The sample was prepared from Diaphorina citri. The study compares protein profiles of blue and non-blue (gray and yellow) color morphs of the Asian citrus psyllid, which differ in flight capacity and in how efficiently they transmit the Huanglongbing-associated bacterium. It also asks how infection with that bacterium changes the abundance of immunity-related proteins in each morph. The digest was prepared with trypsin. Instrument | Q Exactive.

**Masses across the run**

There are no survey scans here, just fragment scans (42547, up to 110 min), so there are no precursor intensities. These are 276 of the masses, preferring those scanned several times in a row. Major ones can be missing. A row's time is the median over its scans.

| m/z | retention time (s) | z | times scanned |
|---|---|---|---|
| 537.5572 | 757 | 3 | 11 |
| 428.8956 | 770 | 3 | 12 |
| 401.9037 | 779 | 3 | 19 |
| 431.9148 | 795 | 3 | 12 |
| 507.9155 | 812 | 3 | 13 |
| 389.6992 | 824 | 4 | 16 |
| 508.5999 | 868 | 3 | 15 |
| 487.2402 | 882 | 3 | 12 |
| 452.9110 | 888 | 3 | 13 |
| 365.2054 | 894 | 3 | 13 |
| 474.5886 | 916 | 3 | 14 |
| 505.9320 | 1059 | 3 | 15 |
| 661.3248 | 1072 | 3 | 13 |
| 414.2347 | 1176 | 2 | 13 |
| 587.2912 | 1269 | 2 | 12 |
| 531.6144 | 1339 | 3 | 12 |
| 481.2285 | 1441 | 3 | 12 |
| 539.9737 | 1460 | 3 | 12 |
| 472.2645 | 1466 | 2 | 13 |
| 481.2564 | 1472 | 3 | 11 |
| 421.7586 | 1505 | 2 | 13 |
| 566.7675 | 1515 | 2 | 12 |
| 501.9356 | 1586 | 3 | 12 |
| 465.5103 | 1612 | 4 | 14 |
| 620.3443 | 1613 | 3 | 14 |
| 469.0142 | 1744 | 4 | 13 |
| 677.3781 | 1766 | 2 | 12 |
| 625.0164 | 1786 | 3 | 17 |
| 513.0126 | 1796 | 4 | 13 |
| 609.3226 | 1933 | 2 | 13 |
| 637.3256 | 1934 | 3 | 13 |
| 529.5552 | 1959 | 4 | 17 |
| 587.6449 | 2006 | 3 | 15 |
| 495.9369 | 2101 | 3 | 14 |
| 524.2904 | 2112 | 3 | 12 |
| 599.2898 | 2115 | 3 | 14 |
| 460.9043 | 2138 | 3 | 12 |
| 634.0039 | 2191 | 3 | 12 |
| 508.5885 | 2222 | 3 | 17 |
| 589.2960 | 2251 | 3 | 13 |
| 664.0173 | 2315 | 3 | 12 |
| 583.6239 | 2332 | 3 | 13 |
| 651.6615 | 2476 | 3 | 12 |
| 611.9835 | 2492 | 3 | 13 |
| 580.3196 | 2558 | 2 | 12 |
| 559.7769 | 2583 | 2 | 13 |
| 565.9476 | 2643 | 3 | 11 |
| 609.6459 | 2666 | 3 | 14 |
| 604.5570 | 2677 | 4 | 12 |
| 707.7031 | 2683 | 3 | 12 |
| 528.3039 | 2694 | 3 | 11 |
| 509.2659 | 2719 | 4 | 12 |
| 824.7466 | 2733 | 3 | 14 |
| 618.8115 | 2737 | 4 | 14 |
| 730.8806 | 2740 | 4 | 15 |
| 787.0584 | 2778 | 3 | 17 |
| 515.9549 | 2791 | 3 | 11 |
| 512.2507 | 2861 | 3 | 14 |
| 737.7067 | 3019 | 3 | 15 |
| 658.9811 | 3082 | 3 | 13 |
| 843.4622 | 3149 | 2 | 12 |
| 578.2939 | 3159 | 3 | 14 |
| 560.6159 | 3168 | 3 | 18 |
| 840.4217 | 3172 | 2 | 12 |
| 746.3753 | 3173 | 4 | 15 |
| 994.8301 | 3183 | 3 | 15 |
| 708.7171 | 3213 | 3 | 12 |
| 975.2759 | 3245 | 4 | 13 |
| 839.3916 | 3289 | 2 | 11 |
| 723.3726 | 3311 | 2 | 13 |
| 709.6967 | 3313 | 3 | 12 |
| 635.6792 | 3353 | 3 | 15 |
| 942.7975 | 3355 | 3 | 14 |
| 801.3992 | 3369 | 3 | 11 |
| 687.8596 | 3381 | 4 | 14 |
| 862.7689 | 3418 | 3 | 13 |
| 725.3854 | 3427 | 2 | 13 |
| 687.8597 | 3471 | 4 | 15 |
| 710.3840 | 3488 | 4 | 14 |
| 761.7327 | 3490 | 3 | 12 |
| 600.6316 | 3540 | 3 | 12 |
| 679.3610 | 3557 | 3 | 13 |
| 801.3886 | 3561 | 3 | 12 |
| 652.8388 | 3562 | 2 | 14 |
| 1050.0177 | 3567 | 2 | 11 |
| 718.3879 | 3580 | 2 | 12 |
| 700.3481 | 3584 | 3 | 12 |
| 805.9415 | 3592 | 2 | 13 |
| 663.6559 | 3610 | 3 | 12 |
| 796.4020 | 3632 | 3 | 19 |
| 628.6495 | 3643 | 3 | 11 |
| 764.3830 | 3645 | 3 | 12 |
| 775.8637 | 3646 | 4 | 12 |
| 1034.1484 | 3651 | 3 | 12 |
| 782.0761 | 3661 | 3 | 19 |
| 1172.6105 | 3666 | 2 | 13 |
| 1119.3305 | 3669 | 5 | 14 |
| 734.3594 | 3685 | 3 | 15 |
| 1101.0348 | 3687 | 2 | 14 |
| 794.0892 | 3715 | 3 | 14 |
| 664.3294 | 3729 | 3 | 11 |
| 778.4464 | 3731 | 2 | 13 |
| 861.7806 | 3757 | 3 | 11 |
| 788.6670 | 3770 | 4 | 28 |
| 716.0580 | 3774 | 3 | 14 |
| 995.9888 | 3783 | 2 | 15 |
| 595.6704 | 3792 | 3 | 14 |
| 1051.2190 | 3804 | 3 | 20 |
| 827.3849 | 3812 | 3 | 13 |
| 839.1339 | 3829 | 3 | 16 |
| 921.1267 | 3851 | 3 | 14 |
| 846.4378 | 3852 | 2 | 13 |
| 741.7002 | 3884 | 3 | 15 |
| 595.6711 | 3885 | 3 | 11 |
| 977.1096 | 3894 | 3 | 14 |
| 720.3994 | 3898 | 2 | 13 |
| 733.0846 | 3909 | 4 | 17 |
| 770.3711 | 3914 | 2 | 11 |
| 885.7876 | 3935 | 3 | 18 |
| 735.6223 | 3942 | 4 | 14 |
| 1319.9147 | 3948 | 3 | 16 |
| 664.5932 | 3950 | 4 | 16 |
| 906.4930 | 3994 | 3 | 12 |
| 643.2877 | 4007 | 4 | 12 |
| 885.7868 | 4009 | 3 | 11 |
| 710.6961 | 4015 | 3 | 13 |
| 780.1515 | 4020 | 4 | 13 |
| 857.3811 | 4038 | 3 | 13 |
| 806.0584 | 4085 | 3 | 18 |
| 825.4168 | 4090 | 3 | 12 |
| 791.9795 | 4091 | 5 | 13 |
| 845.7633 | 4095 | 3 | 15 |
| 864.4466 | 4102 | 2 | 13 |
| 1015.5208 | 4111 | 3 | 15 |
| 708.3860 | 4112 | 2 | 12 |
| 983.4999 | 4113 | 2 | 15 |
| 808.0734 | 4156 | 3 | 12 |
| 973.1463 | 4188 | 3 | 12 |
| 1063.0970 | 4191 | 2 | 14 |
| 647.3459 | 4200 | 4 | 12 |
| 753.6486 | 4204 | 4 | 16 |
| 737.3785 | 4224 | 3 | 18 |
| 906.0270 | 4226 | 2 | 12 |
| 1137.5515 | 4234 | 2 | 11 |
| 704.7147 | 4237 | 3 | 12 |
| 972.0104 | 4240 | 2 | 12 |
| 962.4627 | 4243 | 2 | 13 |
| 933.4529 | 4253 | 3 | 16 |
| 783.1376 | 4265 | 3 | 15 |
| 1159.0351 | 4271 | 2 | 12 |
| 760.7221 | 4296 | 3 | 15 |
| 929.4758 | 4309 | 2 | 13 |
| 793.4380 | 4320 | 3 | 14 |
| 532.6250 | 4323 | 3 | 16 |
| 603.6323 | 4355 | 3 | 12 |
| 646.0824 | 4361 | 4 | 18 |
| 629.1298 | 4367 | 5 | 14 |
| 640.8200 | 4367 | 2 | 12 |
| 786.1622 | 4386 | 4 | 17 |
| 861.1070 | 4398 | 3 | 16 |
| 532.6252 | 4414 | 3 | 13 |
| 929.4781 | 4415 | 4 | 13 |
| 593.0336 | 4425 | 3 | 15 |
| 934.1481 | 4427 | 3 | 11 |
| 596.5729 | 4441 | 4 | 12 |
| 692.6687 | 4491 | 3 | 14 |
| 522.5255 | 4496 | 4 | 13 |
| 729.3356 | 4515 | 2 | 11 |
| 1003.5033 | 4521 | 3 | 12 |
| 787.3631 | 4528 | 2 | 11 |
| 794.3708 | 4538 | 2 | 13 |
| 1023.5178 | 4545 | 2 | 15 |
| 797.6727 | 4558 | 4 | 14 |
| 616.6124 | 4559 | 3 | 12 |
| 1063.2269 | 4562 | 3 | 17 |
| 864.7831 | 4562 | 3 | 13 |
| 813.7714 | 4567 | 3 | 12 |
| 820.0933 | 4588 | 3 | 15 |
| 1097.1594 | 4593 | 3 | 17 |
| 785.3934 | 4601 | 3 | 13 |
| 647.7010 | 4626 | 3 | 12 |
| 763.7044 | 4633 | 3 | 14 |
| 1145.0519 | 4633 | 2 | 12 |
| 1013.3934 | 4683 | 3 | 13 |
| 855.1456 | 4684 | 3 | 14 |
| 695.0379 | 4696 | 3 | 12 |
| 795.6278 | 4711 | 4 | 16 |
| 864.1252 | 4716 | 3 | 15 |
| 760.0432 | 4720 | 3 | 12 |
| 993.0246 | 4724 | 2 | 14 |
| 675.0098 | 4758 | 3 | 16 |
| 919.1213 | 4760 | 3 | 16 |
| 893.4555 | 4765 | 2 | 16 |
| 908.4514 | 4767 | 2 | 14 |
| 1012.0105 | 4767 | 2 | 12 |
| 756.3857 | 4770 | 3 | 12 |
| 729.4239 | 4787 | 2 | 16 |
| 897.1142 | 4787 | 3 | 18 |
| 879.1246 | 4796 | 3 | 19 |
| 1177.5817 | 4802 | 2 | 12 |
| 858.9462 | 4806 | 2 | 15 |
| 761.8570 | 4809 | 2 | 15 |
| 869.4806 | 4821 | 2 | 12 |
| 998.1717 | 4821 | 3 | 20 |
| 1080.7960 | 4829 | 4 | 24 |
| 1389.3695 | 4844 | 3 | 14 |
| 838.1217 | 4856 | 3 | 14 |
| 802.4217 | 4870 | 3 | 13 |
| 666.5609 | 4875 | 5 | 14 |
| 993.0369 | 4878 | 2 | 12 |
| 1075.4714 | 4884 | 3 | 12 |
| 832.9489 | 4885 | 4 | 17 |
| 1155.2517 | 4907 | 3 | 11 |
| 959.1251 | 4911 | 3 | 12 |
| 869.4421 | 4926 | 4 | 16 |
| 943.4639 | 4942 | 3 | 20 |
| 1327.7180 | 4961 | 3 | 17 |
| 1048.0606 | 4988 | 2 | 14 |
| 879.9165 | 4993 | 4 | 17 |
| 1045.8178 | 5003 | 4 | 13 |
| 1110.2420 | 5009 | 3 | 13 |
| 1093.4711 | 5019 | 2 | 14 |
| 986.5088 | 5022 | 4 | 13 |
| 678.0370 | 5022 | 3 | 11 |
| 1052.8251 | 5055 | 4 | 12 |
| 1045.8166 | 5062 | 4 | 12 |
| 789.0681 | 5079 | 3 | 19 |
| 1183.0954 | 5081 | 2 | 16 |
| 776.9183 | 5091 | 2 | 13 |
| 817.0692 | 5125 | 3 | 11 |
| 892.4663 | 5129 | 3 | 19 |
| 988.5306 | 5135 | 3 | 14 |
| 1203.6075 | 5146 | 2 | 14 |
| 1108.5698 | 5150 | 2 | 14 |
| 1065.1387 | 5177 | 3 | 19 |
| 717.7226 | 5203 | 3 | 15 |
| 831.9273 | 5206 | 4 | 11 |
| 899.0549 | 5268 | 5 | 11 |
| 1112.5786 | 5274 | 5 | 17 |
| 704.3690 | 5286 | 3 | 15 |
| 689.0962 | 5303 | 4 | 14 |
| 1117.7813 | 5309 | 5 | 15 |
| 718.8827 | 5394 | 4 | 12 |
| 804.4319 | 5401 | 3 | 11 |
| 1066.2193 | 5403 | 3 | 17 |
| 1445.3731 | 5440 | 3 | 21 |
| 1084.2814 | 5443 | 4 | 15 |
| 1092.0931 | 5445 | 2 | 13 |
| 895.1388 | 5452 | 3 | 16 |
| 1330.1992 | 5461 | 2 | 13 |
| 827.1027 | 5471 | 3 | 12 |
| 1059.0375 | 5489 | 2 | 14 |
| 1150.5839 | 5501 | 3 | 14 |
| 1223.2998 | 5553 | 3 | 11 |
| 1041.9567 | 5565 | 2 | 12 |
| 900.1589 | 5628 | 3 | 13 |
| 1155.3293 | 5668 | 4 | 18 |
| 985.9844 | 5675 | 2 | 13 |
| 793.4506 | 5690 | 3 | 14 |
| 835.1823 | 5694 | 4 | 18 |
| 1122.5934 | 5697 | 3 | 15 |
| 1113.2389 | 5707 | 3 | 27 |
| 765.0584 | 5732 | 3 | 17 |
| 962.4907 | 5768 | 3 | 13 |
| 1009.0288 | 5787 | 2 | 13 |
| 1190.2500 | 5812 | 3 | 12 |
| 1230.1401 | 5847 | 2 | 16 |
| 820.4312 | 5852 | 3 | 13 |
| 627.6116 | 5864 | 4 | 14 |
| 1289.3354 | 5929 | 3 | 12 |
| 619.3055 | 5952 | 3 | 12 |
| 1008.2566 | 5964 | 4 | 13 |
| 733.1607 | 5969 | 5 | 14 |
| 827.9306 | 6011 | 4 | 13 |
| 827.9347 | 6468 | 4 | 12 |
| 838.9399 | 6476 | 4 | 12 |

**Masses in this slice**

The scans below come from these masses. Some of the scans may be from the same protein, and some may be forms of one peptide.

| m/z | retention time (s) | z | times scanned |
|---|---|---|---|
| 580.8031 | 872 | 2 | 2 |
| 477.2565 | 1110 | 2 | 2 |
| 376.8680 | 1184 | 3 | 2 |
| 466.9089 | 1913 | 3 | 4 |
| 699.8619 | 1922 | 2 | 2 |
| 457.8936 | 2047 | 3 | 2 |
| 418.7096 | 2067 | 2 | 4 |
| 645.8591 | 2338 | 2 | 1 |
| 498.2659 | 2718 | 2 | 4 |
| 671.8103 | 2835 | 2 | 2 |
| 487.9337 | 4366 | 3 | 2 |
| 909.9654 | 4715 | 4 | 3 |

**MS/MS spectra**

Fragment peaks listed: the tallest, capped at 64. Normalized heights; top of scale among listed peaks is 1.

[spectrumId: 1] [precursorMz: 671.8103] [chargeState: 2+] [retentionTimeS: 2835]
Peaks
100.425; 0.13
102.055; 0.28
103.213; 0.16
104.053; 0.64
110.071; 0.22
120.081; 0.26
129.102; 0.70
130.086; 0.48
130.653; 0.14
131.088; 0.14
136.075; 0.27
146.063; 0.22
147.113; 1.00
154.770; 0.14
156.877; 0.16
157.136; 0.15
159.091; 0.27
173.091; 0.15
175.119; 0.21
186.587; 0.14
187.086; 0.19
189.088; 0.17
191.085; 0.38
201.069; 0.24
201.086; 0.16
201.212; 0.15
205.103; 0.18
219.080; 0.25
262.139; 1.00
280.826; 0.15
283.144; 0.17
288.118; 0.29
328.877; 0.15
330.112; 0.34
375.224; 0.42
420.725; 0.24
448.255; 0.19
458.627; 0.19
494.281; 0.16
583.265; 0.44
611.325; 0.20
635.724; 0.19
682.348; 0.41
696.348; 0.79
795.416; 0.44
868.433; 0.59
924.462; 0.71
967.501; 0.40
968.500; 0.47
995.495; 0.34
Fragment assignments: 102.055: immonium E, 104.053: immonium M, 136.075: immonium Y, 175.119: y1, 191.085: a2, 201.069: b2-H2O, 219.080: b2, 288.118: SEA internal, 330.112: b3-H2O, 583.265: y4, 696.348: y5, 795.416: y6, 924.462: y7, 995.495: y8
Match: MSEAEVINYMR, 0.99

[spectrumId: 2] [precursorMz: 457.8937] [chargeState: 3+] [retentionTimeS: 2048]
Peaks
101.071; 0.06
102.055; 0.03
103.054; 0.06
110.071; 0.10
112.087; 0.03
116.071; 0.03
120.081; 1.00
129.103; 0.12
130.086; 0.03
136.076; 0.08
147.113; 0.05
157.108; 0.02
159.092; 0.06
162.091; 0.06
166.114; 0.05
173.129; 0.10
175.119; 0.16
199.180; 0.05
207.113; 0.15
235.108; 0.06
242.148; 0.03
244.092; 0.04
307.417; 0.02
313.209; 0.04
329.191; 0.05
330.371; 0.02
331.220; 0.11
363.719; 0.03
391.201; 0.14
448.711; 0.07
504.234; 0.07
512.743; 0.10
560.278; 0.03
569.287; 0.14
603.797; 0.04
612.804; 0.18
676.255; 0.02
Fragment assignments: 101.071: immonium Q, 112.087: immonium R-NH3, 120.081: immonium F, 157.108: y1-H2O, 166.114: y2++, 175.119: y1, 207.113: a2, 235.108: b2, 242.148: IQ internal, 244.092: QD internal, 313.209: y2-H2O, 331.220: y2, 391.201: y6++, 448.711: y7++, 504.234: y8-NH3++, 512.743: y8++, 560.278: y9-H2O++, 569.287: y9++, 603.797: y10-H2O++, 612.804: y10++
Match: FSIQDTSFDRR, 0.99

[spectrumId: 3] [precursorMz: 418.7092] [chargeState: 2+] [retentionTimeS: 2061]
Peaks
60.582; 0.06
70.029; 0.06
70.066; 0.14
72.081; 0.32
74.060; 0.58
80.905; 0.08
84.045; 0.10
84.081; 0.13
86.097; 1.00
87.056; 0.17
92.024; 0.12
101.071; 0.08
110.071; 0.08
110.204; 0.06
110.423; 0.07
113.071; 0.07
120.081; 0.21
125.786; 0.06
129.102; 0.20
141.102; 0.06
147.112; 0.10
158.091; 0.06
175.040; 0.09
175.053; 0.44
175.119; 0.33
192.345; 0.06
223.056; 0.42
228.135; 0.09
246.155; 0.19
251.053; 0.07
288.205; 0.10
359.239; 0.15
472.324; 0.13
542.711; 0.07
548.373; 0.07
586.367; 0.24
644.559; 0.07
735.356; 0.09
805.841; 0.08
Fragment assignments: 74.060: a1, 86.097: immonium L/I, 87.056: immonium N, 158.091: y1-NH3, 175.119: y1, 223.056: a2, 228.135: NL internal, 246.155: y2, 251.053: b2, 359.239: y3, 472.324: y4, 586.367: y5, 735.356: y6
Match: TC[Methylthio]NLLAR, 0.99

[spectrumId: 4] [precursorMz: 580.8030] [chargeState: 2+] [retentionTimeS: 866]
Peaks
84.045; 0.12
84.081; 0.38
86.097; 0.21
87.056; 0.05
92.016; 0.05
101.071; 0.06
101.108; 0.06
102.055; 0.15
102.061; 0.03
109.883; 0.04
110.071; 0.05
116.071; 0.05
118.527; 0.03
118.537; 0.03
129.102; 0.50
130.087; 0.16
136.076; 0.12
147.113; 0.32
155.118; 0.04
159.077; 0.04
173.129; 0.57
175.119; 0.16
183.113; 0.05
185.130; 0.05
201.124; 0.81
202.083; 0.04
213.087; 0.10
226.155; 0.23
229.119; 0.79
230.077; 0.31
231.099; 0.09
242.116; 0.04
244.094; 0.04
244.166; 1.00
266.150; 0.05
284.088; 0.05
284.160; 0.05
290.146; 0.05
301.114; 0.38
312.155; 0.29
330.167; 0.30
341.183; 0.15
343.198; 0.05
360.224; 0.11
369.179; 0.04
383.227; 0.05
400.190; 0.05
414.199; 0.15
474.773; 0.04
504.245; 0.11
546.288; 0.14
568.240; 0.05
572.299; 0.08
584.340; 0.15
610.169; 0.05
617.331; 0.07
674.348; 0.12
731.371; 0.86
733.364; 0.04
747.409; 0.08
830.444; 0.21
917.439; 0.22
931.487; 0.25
Fragment assignments: 84.081: immonium K-NH3, 86.097: immonium L/I, 87.056: a1, 101.108: immonium K, 129.102: y1-H2O, 130.087: y1-NH3, 136.076: immonium Y, 147.113: y1, 202.083: a2, 226.155: y2-H2O, 230.077: b2, 244.166: y2, 284.088: b3-NH3, 284.160: y5-NH3++, 301.114: b3, 341.183: y3-H2O, 414.199: b4, 504.245: YPKD internal, 584.340: y5, 747.409: y6, 917.439: b8
Match: NDALYPKDPK, 0.90
Another precursor seems to contribute: VETVGGAGENVK, charge 2, m/z 580.30; its peaks: 229.119: b2, 330.167: b3, 360.224: y3, 546.288: y5, 674.348: y7, 731.371: y8, 931.487: y10

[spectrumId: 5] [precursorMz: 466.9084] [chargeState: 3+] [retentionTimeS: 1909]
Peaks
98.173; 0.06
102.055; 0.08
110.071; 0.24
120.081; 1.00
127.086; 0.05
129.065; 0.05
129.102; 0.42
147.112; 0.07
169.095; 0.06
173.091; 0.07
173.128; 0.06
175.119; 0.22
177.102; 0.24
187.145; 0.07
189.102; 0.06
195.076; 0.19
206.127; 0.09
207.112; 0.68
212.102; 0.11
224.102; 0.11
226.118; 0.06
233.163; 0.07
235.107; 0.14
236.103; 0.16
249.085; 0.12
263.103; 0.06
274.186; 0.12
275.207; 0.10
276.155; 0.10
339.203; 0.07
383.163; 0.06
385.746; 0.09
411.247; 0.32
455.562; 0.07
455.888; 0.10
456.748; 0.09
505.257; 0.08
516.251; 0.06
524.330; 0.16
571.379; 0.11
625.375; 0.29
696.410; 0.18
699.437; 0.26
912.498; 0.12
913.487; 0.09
Fragment assignments: 110.071: immonium H, 120.081: immonium F, 129.065: AG internal, 169.095: PA internal, 173.091: TA internal, 175.119: y1, 195.076: b2-NH3, 206.127: y3++, 212.102: b2, 226.118: PAG internal, 235.107: FD-CO internal, 263.103: FD internal, 274.186: y2, 411.247: y3, 456.748: y8++, 524.330: y4, 625.375: y5, 696.410: y6, 912.498: y8
Match: NPAGFDTATLHVR, 0.99

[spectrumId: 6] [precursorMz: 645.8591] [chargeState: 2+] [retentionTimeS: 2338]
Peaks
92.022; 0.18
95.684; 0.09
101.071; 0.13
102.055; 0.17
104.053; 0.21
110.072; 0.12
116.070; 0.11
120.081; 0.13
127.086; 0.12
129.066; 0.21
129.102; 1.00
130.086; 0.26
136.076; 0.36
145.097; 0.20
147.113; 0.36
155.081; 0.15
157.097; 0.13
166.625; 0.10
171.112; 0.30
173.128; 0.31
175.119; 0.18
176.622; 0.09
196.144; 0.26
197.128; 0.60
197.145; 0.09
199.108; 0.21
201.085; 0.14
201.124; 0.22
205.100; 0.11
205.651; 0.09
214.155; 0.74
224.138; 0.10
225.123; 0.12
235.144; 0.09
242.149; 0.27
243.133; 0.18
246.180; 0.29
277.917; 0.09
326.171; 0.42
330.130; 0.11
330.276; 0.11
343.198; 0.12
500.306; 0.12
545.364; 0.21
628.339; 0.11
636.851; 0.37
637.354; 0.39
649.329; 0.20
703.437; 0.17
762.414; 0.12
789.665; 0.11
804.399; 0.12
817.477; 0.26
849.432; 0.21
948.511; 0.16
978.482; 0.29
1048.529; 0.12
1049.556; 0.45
Fragment assignments: 101.071: a1, 104.053: immonium M, 129.102: y1-H2O, 130.086: y1-NH3, 147.113: y1, 214.155: a2, 224.138: b2-H2O, 225.123: b2-NH3, 242.149: b2, 246.180: y2, 326.171: b3-NH3, 343.198: b3, 545.364: y5, 636.851: precursor-H2O++, 637.354: precursor-NH3++, 703.437: y7, 817.477: y8, 948.511: y9, 1049.556: y10
Match: QLTMNSASLVVK, 0.99

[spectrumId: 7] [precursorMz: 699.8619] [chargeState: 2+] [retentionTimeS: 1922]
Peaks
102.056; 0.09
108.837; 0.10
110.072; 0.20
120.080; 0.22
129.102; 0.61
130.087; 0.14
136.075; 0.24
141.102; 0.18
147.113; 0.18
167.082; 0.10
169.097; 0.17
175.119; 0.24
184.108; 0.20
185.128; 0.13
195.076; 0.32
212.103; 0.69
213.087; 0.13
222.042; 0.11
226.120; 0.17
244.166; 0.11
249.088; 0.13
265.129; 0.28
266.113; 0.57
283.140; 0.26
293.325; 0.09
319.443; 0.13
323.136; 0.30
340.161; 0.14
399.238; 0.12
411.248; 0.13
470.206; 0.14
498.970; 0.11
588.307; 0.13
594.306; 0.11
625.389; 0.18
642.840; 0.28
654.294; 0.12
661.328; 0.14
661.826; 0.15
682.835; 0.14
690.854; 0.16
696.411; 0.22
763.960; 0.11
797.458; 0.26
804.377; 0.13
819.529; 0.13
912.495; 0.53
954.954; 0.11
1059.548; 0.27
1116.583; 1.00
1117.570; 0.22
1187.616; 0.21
Same neutral mass as scan 5, at another charge and at about the same time. Recurring here: scan 5's b2, y1, y3, y5, y6 and y8.
Fragment assignments: 110.072: immonium H, 120.080: immonium F, 141.102: PA-CO internal, 169.097: PA internal, 175.119: y1, 184.108: a2, 195.076: b2-NH3, 212.103: b2, 226.120: PAG internal, 265.129: b3-H2O, 266.113: b3-NH3, 283.140: b3, 323.136: b4-NH3, 340.161: b4, 399.238: y7++, 411.248: y3, 470.206: b5-NH3, 594.306: y11++, 625.389: y5, 642.840: y12++, 690.854: precursor-H2O++, 696.411: y6, 797.458: y7, 912.495: y8, 1059.548: y9, 1116.583: y10, 1187.616: y11
Match: NPAGFDTATLHVR, 0.99

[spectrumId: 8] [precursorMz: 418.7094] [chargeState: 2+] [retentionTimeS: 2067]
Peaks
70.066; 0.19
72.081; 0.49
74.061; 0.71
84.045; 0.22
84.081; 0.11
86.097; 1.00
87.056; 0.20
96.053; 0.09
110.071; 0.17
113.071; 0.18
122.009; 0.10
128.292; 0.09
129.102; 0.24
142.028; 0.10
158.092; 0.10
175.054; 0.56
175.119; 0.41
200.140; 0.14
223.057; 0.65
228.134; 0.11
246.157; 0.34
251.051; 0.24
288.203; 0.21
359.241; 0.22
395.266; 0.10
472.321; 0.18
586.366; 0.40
The same precursor as scan 3 and at about the same time. The peaks in common include that scan's b2, y1, y2, y3, y4 and y5.
Fragment assignments: 74.061: a1, 86.097: immonium L/I, 87.056: immonium N, 158.092: y1-NH3, 175.119: y1, 200.140: NL-CO internal, 223.057: a2, 228.134: NL internal, 246.157: y2, 251.051: b2, 359.241: y3, 472.321: y4, 586.366: y5
Match: TC[Methylthio]NLLAR, 0.99

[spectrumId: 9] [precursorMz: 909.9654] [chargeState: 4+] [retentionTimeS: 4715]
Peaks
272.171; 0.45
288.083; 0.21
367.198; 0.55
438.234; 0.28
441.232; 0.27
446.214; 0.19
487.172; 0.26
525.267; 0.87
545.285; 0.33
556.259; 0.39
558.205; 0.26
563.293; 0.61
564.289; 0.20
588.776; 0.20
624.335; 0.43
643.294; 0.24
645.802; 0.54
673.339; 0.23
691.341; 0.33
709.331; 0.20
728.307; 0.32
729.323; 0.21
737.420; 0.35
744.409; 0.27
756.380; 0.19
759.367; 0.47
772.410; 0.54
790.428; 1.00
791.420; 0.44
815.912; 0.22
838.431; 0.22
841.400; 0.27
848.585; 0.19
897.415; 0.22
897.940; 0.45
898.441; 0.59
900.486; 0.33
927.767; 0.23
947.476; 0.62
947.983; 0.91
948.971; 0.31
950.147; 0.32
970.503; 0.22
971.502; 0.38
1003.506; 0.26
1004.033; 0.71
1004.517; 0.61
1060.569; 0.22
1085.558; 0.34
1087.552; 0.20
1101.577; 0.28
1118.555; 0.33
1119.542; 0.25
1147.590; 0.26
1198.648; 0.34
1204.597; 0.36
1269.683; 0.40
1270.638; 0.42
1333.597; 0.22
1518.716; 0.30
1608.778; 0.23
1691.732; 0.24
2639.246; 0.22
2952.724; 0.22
Fragment assignments: 288.083: DGD internal, 367.198: y3, 438.234: y4, 441.232: PTLE internal, 525.267: y5, 556.259: PTLED internal, 563.293: PQHTV internal, 624.335: y6, 673.339: b12++, 691.341: b6, 737.420: y7, 759.367: b14++, 772.410: b7-H2O, 790.428: b7, 815.912: b15++, 897.940: y16++, 898.441: y16++ 13C, 900.486: y8, 947.476: y17++, 947.983: y17++ 13C, 970.503: b9-H2O, 971.502: y9, 1004.033: y18++, 1060.569: y19++, 1085.558: y10, 1198.648: y11, 1269.683: y12, 1608.778: y15
Match: LNPQHTVPTLEDGDLIVWDSHAINAYLVSAYGK, 0.99

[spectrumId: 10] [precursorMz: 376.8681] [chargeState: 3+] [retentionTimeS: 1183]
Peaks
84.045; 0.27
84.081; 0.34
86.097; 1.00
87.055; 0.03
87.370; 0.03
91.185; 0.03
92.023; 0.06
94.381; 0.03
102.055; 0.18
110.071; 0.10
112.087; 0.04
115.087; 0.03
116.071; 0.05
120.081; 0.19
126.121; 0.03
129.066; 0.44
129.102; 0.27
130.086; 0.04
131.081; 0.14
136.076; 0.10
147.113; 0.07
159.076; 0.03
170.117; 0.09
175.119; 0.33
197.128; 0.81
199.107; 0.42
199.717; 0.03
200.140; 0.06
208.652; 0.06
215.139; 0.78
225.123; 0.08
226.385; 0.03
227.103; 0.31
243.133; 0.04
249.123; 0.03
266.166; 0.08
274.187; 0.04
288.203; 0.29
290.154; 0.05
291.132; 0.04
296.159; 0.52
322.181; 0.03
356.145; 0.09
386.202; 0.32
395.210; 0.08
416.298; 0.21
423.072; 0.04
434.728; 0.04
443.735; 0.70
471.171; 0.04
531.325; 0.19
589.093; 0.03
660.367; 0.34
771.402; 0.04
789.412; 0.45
Fragment assignments: 84.045: immonium E-H2O, 84.081: immonium K-NH3, 86.097: immonium L/I, 102.055: a1, 112.087: immonium R-NH3, 175.119: y1, 199.107: PE-CO internal, 200.140: y3-NH3++, 208.652: y3++, 215.139: a2, 225.123: b2-H2O, 227.103: PE internal, 243.133: b2, 266.166: y4++, 288.203: y2, 296.159: y7+++, 356.145: PEE internal, 386.202: y6-H2O++, 395.210: y6++, 416.298: y3, 434.728: y7-H2O++, 443.735: y7++, 471.171: PEED internal, 531.325: y4, 660.367: y5, 771.402: y6-H2O, 789.412: y6
Match: EIPEEDKLR, 0.99

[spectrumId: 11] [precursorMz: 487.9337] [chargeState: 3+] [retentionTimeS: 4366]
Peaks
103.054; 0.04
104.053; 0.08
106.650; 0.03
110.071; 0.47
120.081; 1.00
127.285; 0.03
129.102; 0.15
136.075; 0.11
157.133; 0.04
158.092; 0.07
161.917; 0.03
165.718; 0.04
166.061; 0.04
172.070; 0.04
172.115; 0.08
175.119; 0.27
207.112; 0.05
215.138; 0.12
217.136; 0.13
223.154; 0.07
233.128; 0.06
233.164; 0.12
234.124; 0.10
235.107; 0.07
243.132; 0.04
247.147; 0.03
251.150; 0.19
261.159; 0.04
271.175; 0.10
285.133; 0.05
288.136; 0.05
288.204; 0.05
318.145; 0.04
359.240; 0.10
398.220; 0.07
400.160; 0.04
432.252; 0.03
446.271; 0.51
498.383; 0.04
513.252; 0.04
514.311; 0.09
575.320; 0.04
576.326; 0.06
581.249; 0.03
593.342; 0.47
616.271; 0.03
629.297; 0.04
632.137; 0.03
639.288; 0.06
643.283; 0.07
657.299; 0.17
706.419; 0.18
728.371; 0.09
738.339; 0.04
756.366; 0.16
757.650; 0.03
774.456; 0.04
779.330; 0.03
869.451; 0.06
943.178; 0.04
Fragment assignments: 110.071: immonium H, 120.081: immonium F, 158.092: y1-NH3, 175.119: y1, 207.112: FS-CO internal, 223.154: a2, 233.164: LF-CO internal, 235.107: FS internal, 251.150: b2, 261.159: LF internal, 271.175: y2-NH3, 285.133: HF internal, 288.204: y2, 359.240: y3, 398.220: b3, 400.160: HFD internal, 446.271: y4, 593.342: y5, 639.288: b6-H2O, 657.299: b6, 706.419: y6, 728.371: a7, 756.366: b7, 869.451: b8
Match: LHFDSGVLFSALR, 0.99

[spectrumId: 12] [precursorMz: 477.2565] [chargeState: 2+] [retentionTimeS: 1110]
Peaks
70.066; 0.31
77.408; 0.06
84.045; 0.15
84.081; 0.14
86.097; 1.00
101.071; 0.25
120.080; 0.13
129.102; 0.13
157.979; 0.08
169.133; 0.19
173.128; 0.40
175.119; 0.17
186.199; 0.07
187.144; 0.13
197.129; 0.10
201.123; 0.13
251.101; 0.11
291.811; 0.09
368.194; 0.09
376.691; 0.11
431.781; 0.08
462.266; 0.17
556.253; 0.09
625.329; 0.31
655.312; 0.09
Fragment assignments: 84.045: immonium Q-NH3, 86.097: immonium L/I, 101.071: immonium Q, 173.128: a2, 175.119: y1, 201.123: b2, 251.101: YS internal, 368.194: y6-H2O++, 462.266: y4, 625.329: y5
Match: LSQYSSLR, 0.98

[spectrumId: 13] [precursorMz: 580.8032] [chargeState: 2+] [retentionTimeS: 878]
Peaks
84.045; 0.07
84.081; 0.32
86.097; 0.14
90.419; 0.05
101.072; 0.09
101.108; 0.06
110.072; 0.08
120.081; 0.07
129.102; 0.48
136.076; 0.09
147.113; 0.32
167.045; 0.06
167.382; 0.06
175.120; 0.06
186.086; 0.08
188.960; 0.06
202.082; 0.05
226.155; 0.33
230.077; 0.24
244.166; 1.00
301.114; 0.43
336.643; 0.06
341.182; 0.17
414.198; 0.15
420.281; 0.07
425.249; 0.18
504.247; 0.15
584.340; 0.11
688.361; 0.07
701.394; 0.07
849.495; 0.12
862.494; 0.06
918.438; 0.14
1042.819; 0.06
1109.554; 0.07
Same precursor as scan 4 and at about the same time. The peaks in common include that scan's b2, b3, b4, y1, y2 and y5.
Fragment assignments: 84.081: immonium K-NH3, 86.097: immonium L/I, 101.108: immonium K, 129.102: y1-H2O, 136.076: immonium Y, 147.113: y1, 202.082: a2, 226.155: y2-H2O, 230.077: b2, 244.166: y2, 301.114: b3, 341.182: y3-H2O, 414.198: b4, 504.247: YPKD internal, 584.340: y5
Match: NDALYPKDPK, 0.99

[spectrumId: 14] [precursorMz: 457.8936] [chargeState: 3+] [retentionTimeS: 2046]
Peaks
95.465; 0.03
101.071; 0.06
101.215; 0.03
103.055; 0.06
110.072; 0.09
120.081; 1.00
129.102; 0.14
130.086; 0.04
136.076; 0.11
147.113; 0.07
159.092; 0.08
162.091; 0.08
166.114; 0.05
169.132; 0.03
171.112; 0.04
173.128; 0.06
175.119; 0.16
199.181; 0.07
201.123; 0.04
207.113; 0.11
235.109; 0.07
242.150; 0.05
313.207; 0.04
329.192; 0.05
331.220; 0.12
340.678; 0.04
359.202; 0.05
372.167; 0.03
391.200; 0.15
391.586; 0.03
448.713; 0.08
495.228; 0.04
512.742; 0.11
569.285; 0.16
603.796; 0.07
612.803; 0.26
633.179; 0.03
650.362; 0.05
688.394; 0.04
The same precursor as scan 2 and at about the same time. The peaks in common include scan 2's y1, y2, y2++, y6++, y7++, y8++, y9++ and y10++.
Fragment assignments: 101.071: immonium Q, 120.081: immonium F, 166.114: y2++, 173.128: SI-CO internal, 175.119: y1, 201.123: SI internal, 207.113: a2, 235.109: b2, 242.150: IQ internal, 313.207: y2-H2O, 331.220: y2, 340.678: y5++, 391.200: y6++, 448.713: y7++, 512.742: y8++, 569.285: y9++, 603.796: y10-H2O++, 612.803: y10++
Match: FSIQDTSFDRR, 0.99

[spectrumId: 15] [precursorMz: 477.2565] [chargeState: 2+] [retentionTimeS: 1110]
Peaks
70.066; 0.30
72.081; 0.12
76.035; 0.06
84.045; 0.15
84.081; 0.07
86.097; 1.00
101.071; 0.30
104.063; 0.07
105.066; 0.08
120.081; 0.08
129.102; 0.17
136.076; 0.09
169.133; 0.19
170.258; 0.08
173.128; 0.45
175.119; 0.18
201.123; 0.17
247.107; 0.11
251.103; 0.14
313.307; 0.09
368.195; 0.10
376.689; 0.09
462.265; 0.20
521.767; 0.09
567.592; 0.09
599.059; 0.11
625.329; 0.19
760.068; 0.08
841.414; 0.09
Same precursor as scan 12 and at about the same time. Shared peaks include scan 12's b2, y1, y4 and y5.
Fragment assignments: 84.045: immonium Q-NH3, 86.097: immonium L/I, 101.071: immonium Q, 136.076: immonium Y, 173.128: a2, 175.119: y1, 201.123: b2, 251.103: YS internal, 368.195: y6-H2O++, 462.265: y4, 625.329: y5
Match: LSQYSSLR, 0.98

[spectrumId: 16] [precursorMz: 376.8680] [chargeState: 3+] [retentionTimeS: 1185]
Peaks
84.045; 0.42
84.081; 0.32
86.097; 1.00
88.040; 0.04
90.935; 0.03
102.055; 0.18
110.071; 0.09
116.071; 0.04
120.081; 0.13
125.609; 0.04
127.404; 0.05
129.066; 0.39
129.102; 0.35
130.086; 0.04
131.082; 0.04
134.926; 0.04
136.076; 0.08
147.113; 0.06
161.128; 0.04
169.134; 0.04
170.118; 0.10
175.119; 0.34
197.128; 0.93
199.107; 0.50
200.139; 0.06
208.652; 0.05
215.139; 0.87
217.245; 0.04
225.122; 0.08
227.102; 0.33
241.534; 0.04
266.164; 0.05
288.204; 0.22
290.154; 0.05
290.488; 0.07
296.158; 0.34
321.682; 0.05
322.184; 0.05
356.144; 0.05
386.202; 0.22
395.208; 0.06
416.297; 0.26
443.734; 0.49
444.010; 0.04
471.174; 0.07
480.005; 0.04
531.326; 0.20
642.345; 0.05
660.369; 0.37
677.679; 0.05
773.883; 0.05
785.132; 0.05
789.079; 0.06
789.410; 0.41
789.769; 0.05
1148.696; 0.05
The same precursor as scan 10 and at about the same time. Shared peaks include that scan's y3++, y4, y4++, y5, y6, y6++, y7++ and y7+++.
Fragment assignments: 84.045: immonium E-H2O, 84.081: immonium K-NH3, 86.097: immonium L/I, 88.040: immonium D, 102.055: a1, 175.119: y1, 199.107: PE-CO internal, 200.139: y3-NH3++, 208.652: y3++, 215.139: a2, 225.122: b2-H2O, 227.102: PE internal, 266.164: y4++, 288.204: y2, 296.158: y7+++, 321.682: y5-H2O++, 356.144: PEE internal, 386.202: y6-H2O++, 395.208: y6++, 416.297: y3, 443.734: y7++, 471.174: PEED internal, 531.326: y4, 660.369: y5, 789.410: y6
Match: EIPEEDKLR, 0.99

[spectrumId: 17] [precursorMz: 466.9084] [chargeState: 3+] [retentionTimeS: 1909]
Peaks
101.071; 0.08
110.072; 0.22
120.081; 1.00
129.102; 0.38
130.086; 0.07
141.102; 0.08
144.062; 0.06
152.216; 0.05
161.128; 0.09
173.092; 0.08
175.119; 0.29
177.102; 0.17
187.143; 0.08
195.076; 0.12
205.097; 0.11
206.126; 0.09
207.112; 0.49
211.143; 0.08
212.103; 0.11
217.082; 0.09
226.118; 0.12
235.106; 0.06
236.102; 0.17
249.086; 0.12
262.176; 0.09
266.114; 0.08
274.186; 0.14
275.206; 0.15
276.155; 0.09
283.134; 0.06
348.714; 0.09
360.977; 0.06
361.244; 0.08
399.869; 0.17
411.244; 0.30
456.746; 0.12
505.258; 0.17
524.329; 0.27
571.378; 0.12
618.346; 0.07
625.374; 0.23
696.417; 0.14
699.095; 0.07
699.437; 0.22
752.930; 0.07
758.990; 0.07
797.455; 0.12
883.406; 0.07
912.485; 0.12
Same precursor as scan 5 and at about the same time. Recurring here: scan 5's y2, y3, y3++, y4, y5, y6, y8 and y8++.
Fragment assignments: 110.072: immonium H, 120.081: immonium F, 173.092: TA internal, 175.119: y1, 177.102: GF-CO internal, 195.076: b2-NH3, 205.097: GF internal, 206.126: y3++, 212.103: b2, 217.082: DT internal, 226.118: PAG internal, 266.114: b3-NH3, 274.186: y2, 348.714: y6++, 411.244: y3, 456.746: y8++, 524.329: y4, 625.374: y5, 696.417: y6, 797.455: y7, 912.485: y8
Match: NPAGFDTATLHVR, 0.99

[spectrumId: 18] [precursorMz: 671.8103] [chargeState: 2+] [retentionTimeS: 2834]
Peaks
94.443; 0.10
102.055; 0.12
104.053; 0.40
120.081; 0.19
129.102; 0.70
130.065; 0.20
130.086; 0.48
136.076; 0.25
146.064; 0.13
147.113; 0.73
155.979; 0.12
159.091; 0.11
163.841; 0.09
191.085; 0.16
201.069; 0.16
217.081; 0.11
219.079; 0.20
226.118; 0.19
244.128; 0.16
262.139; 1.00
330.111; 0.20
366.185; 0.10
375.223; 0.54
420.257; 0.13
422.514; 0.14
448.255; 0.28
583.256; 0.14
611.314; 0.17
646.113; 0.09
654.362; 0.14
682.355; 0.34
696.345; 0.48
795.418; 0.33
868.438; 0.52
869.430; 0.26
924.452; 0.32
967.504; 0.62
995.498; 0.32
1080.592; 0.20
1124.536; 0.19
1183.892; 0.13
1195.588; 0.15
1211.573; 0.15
Same precursor as scan 1 and at about the same time. Recurring here: scan 1's b2, y4, y5, y6, y7 and y8.
Fragment assignments: 102.055: immonium E, 104.053: immonium M, 136.076: immonium Y, 191.085: a2, 201.069: b2-H2O, 219.079: b2, 330.111: b3-H2O, 583.256: y4, 696.345: y5, 795.418: y6, 924.452: y7, 995.498: y8, 1124.536: y9, 1211.573: y10
Match: MSEAEVINYMR, 0.99

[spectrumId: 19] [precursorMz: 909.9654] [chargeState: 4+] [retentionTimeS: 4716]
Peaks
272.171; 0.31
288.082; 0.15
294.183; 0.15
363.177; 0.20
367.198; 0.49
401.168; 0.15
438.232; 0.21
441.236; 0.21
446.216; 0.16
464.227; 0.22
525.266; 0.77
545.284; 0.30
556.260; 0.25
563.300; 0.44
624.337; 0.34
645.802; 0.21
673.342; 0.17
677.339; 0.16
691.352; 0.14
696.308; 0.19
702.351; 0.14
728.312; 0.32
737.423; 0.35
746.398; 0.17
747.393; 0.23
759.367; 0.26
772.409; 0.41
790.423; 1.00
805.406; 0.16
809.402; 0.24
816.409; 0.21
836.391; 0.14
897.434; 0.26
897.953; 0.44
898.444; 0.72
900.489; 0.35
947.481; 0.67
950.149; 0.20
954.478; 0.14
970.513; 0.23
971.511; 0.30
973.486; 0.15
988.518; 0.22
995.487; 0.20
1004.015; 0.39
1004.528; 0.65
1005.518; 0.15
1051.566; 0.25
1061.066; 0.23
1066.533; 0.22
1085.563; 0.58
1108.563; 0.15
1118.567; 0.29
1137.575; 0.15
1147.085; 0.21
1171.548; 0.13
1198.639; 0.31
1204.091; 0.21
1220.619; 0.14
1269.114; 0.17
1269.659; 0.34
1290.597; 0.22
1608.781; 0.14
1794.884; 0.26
Same precursor as scan 9 and at about the same time. Recurring here: that scan's y9, y10, y11, y12, y15, y16++, y17++ and y18++.
Fragment assignments: 288.082: DGD internal, 363.177: PQH internal, 367.198: y3, 401.168: DGDL internal, 438.232: y4, 441.236: PTLE internal, 464.227: PQHT internal, 525.266: y5, 556.260: PTLED internal, 624.337: y6, 673.342: b12++, 691.352: b6, 737.423: y7, 747.393: y14++, 759.367: b14++, 772.409: b7-H2O, 790.423: b7, 897.953: y16++, 900.489: y8, 947.481: y17++, 954.478: y9-NH3, 970.513: b9-H2O, 971.511: y9, 988.518: b9, 995.487: y18-NH3++, 1004.015: y18++, 1051.566: y19-H2O++, 1085.563: y10, 1137.575: y21-H2O++, 1198.639: y11, 1204.091: y22++, 1269.659: y12, 1608.781: y15, 1794.884: y16
Match: LNPQHTVPTLEDGDLIVWDSHAINAYLVSAYGK, 0.99

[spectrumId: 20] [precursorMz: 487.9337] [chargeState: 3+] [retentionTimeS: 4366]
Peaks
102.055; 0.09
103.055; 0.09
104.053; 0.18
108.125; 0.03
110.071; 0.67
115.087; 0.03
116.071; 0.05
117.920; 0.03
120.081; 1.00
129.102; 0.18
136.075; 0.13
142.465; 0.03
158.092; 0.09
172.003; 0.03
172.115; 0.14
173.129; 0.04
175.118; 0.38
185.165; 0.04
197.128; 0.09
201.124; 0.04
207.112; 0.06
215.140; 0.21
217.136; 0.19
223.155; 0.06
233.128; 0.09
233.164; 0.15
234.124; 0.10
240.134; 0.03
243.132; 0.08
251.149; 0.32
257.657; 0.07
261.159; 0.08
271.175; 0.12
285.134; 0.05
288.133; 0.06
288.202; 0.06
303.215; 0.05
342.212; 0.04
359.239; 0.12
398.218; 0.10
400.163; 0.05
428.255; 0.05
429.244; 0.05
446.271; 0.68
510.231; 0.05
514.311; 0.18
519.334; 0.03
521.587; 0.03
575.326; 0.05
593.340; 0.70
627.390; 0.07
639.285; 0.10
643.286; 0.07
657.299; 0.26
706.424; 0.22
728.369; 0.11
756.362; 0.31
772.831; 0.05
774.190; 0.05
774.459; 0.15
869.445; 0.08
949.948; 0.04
Same precursor as scan 11 and at about the same time. The peaks in common include that scan's b7, b8, y1, y2, y3, y4, y5 and y6.
Fragment assignments: 110.071: immonium H, 120.081: immonium F, 158.092: y1-NH3, 175.118: y1, 223.155: a2, 233.164: LF-CO internal, 251.149: b2, 261.159: LF internal, 271.175: y2-NH3, 285.134: HF internal, 288.202: y2, 342.212: y3-NH3, 359.239: y3, 398.218: b3, 400.163: HFD internal, 429.244: y4-NH3, 446.271: y4, 575.326: y5-H2O, 593.340: y5, 639.285: b6-H2O, 657.299: b6, 706.424: y6, 728.369: a7, 756.362: b7, 869.445: b8
Match: LHFDSGVLFSALR, 0.99

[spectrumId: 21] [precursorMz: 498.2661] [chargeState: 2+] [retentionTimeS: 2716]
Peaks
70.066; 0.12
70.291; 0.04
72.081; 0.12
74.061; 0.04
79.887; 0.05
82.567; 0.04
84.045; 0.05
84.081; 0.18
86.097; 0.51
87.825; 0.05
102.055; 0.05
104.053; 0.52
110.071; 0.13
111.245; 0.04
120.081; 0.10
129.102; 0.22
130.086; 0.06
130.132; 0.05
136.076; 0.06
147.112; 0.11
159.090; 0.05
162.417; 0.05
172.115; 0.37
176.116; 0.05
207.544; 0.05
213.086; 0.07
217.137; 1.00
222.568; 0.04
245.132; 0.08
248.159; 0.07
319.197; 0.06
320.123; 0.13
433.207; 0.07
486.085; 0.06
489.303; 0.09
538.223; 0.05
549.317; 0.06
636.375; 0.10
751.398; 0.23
Fragment assignments: 74.061: immonium T, 84.081: immonium K-NH3, 86.097: immonium L/I, 104.053: immonium M, 120.081: immonium F, 129.102: y1-H2O, 130.086: y1-NH3, 147.112: y1, 217.137: a2, 245.132: b2, 248.159: y2, 319.197: y3, 320.123: DFG internal, 433.207: IDFG internal, 489.303: y5, 636.375: y6, 751.398: y7
Match: MIDFGLATK, 0.99

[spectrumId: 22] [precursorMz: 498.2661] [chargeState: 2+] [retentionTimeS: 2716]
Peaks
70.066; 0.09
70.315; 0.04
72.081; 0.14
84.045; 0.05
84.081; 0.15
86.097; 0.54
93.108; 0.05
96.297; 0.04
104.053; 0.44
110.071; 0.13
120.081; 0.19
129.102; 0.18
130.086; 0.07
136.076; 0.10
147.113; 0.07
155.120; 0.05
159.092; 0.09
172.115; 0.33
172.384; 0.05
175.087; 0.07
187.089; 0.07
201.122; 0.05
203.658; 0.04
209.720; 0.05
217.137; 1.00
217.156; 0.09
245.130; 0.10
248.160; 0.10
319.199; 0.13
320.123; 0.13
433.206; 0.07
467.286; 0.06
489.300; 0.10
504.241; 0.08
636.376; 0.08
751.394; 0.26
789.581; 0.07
The same precursor as scan 21 and at about the same time. Recurring here: that scan's b2, y1, y2, y3, y5, y6 and y7.
Fragment assignments: 84.081: immonium K-NH3, 86.097: immonium L/I, 104.053: immonium M, 120.081: immonium F, 129.102: y1-H2O, 130.086: y1-NH3, 147.113: y1, 217.137: a2, 245.130: b2, 248.160: y2, 319.199: y3, 320.123: DFG internal, 433.206: IDFG internal, 489.300: y5, 636.376: y6, 751.394: y7
Match: MIDFGLATK, 0.99

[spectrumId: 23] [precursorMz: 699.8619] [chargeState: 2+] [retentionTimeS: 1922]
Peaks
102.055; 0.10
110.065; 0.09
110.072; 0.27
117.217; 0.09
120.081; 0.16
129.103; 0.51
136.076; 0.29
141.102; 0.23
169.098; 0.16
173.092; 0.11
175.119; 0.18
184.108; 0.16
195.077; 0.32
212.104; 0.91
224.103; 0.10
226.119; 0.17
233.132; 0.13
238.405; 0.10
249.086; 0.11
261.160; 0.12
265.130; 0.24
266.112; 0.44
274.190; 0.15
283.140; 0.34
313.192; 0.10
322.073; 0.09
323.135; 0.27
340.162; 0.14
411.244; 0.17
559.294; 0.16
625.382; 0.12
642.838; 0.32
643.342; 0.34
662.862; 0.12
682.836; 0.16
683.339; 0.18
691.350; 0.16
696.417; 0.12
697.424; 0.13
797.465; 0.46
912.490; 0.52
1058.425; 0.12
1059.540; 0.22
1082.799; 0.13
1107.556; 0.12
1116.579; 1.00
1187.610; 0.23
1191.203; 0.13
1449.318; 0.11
The same precursor as scan 7 and at about the same time. The peaks in common include that scan's y3, y5, y6, y7, y8, y10, y11 and y12++.
Fragment assignments: 110.072: immonium H, 120.081: immonium F, 141.102: PA-CO internal, 169.098: PA internal, 173.092: TA internal, 175.119: y1, 184.108: a2, 195.077: b2-NH3, 212.104: b2, 226.119: PAG internal, 265.130: b3-H2O, 266.112: b3-NH3, 274.190: y2, 283.140: b3, 323.135: b4-NH3, 340.162: b4, 411.244: y3, 625.382: y5, 642.838: y12++, 643.342: y12++ 13C, 691.350: precursor-NH3++, 696.417: y6, 797.465: y7, 912.490: y8, 1116.579: y10, 1187.610: y11
Match: NPAGFDTATLHVR, 0.99

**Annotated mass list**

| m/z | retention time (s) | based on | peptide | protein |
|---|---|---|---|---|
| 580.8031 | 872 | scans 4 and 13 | NDALYPKDPK | Glutathione S-transferase 1 (A0A1S4EFV7) |
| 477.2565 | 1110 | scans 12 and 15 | LSQYSSLR | Twitchin-like (A0A3Q0J0B8) |
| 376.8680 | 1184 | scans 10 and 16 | EIPEEDKLR | Glutathione S-transferase 1 (A0A1S4EFV7) |
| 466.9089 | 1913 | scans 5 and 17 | NPAGFDTATLHVR | Twitchin-like (A0A3Q0J0B8) |
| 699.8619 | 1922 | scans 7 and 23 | NPAGFDTATLHVR | Twitchin-like (A0A3Q0J0B8) |
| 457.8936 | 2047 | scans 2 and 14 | FSIQDTSFDRR | Twitchin-like (A0A3Q0J0B8) |
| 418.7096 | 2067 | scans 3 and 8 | TC[Methylthio]NLLAR | Glutathione S-transferase 1 (A0A1S4EFV7) |
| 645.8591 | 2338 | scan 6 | QLTMNSASLVVK | Twitchin-like (A0A3Q0J0B8) |
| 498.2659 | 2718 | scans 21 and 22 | MIDFGLATK | Twitchin-like (A0A3Q0J0B8) |
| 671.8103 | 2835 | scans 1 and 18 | MSEAEVINYMR | Twitchin-like (A0A3Q0J0B8) |
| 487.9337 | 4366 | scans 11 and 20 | LHFDSGVLFSALR | Glutathione S-transferase 1 (A0A1S4EFV7) |
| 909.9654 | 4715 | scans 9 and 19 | LNPQHTVPTLEDGDLIVWDSHAINAYLVSAYGK | Glutathione S-transferase 1 (A0A1S4EFV7) |

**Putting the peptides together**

- Scans 1, 2, 5, 6, 7, 12, 14, 15, 17, 18, 21, 22 and 23: 6 peptides of Twitchin-like (LOC103512724, A0A3Q0J0B8). These scans cover residues 412-423, 439-451, 726-736, 772-780, 967-974 and 981-991 of its 1439 residues.
- Scans 3, 4, 8, 9, 10, 11, 13, 16, 19 and 20: 5 peptides of Glutathione S-transferase 1 (LOC103512792, A0A1S4EFV7). These scans cover residues 32-38, 48-90, 99-111 and 124-132 of its 217 residues.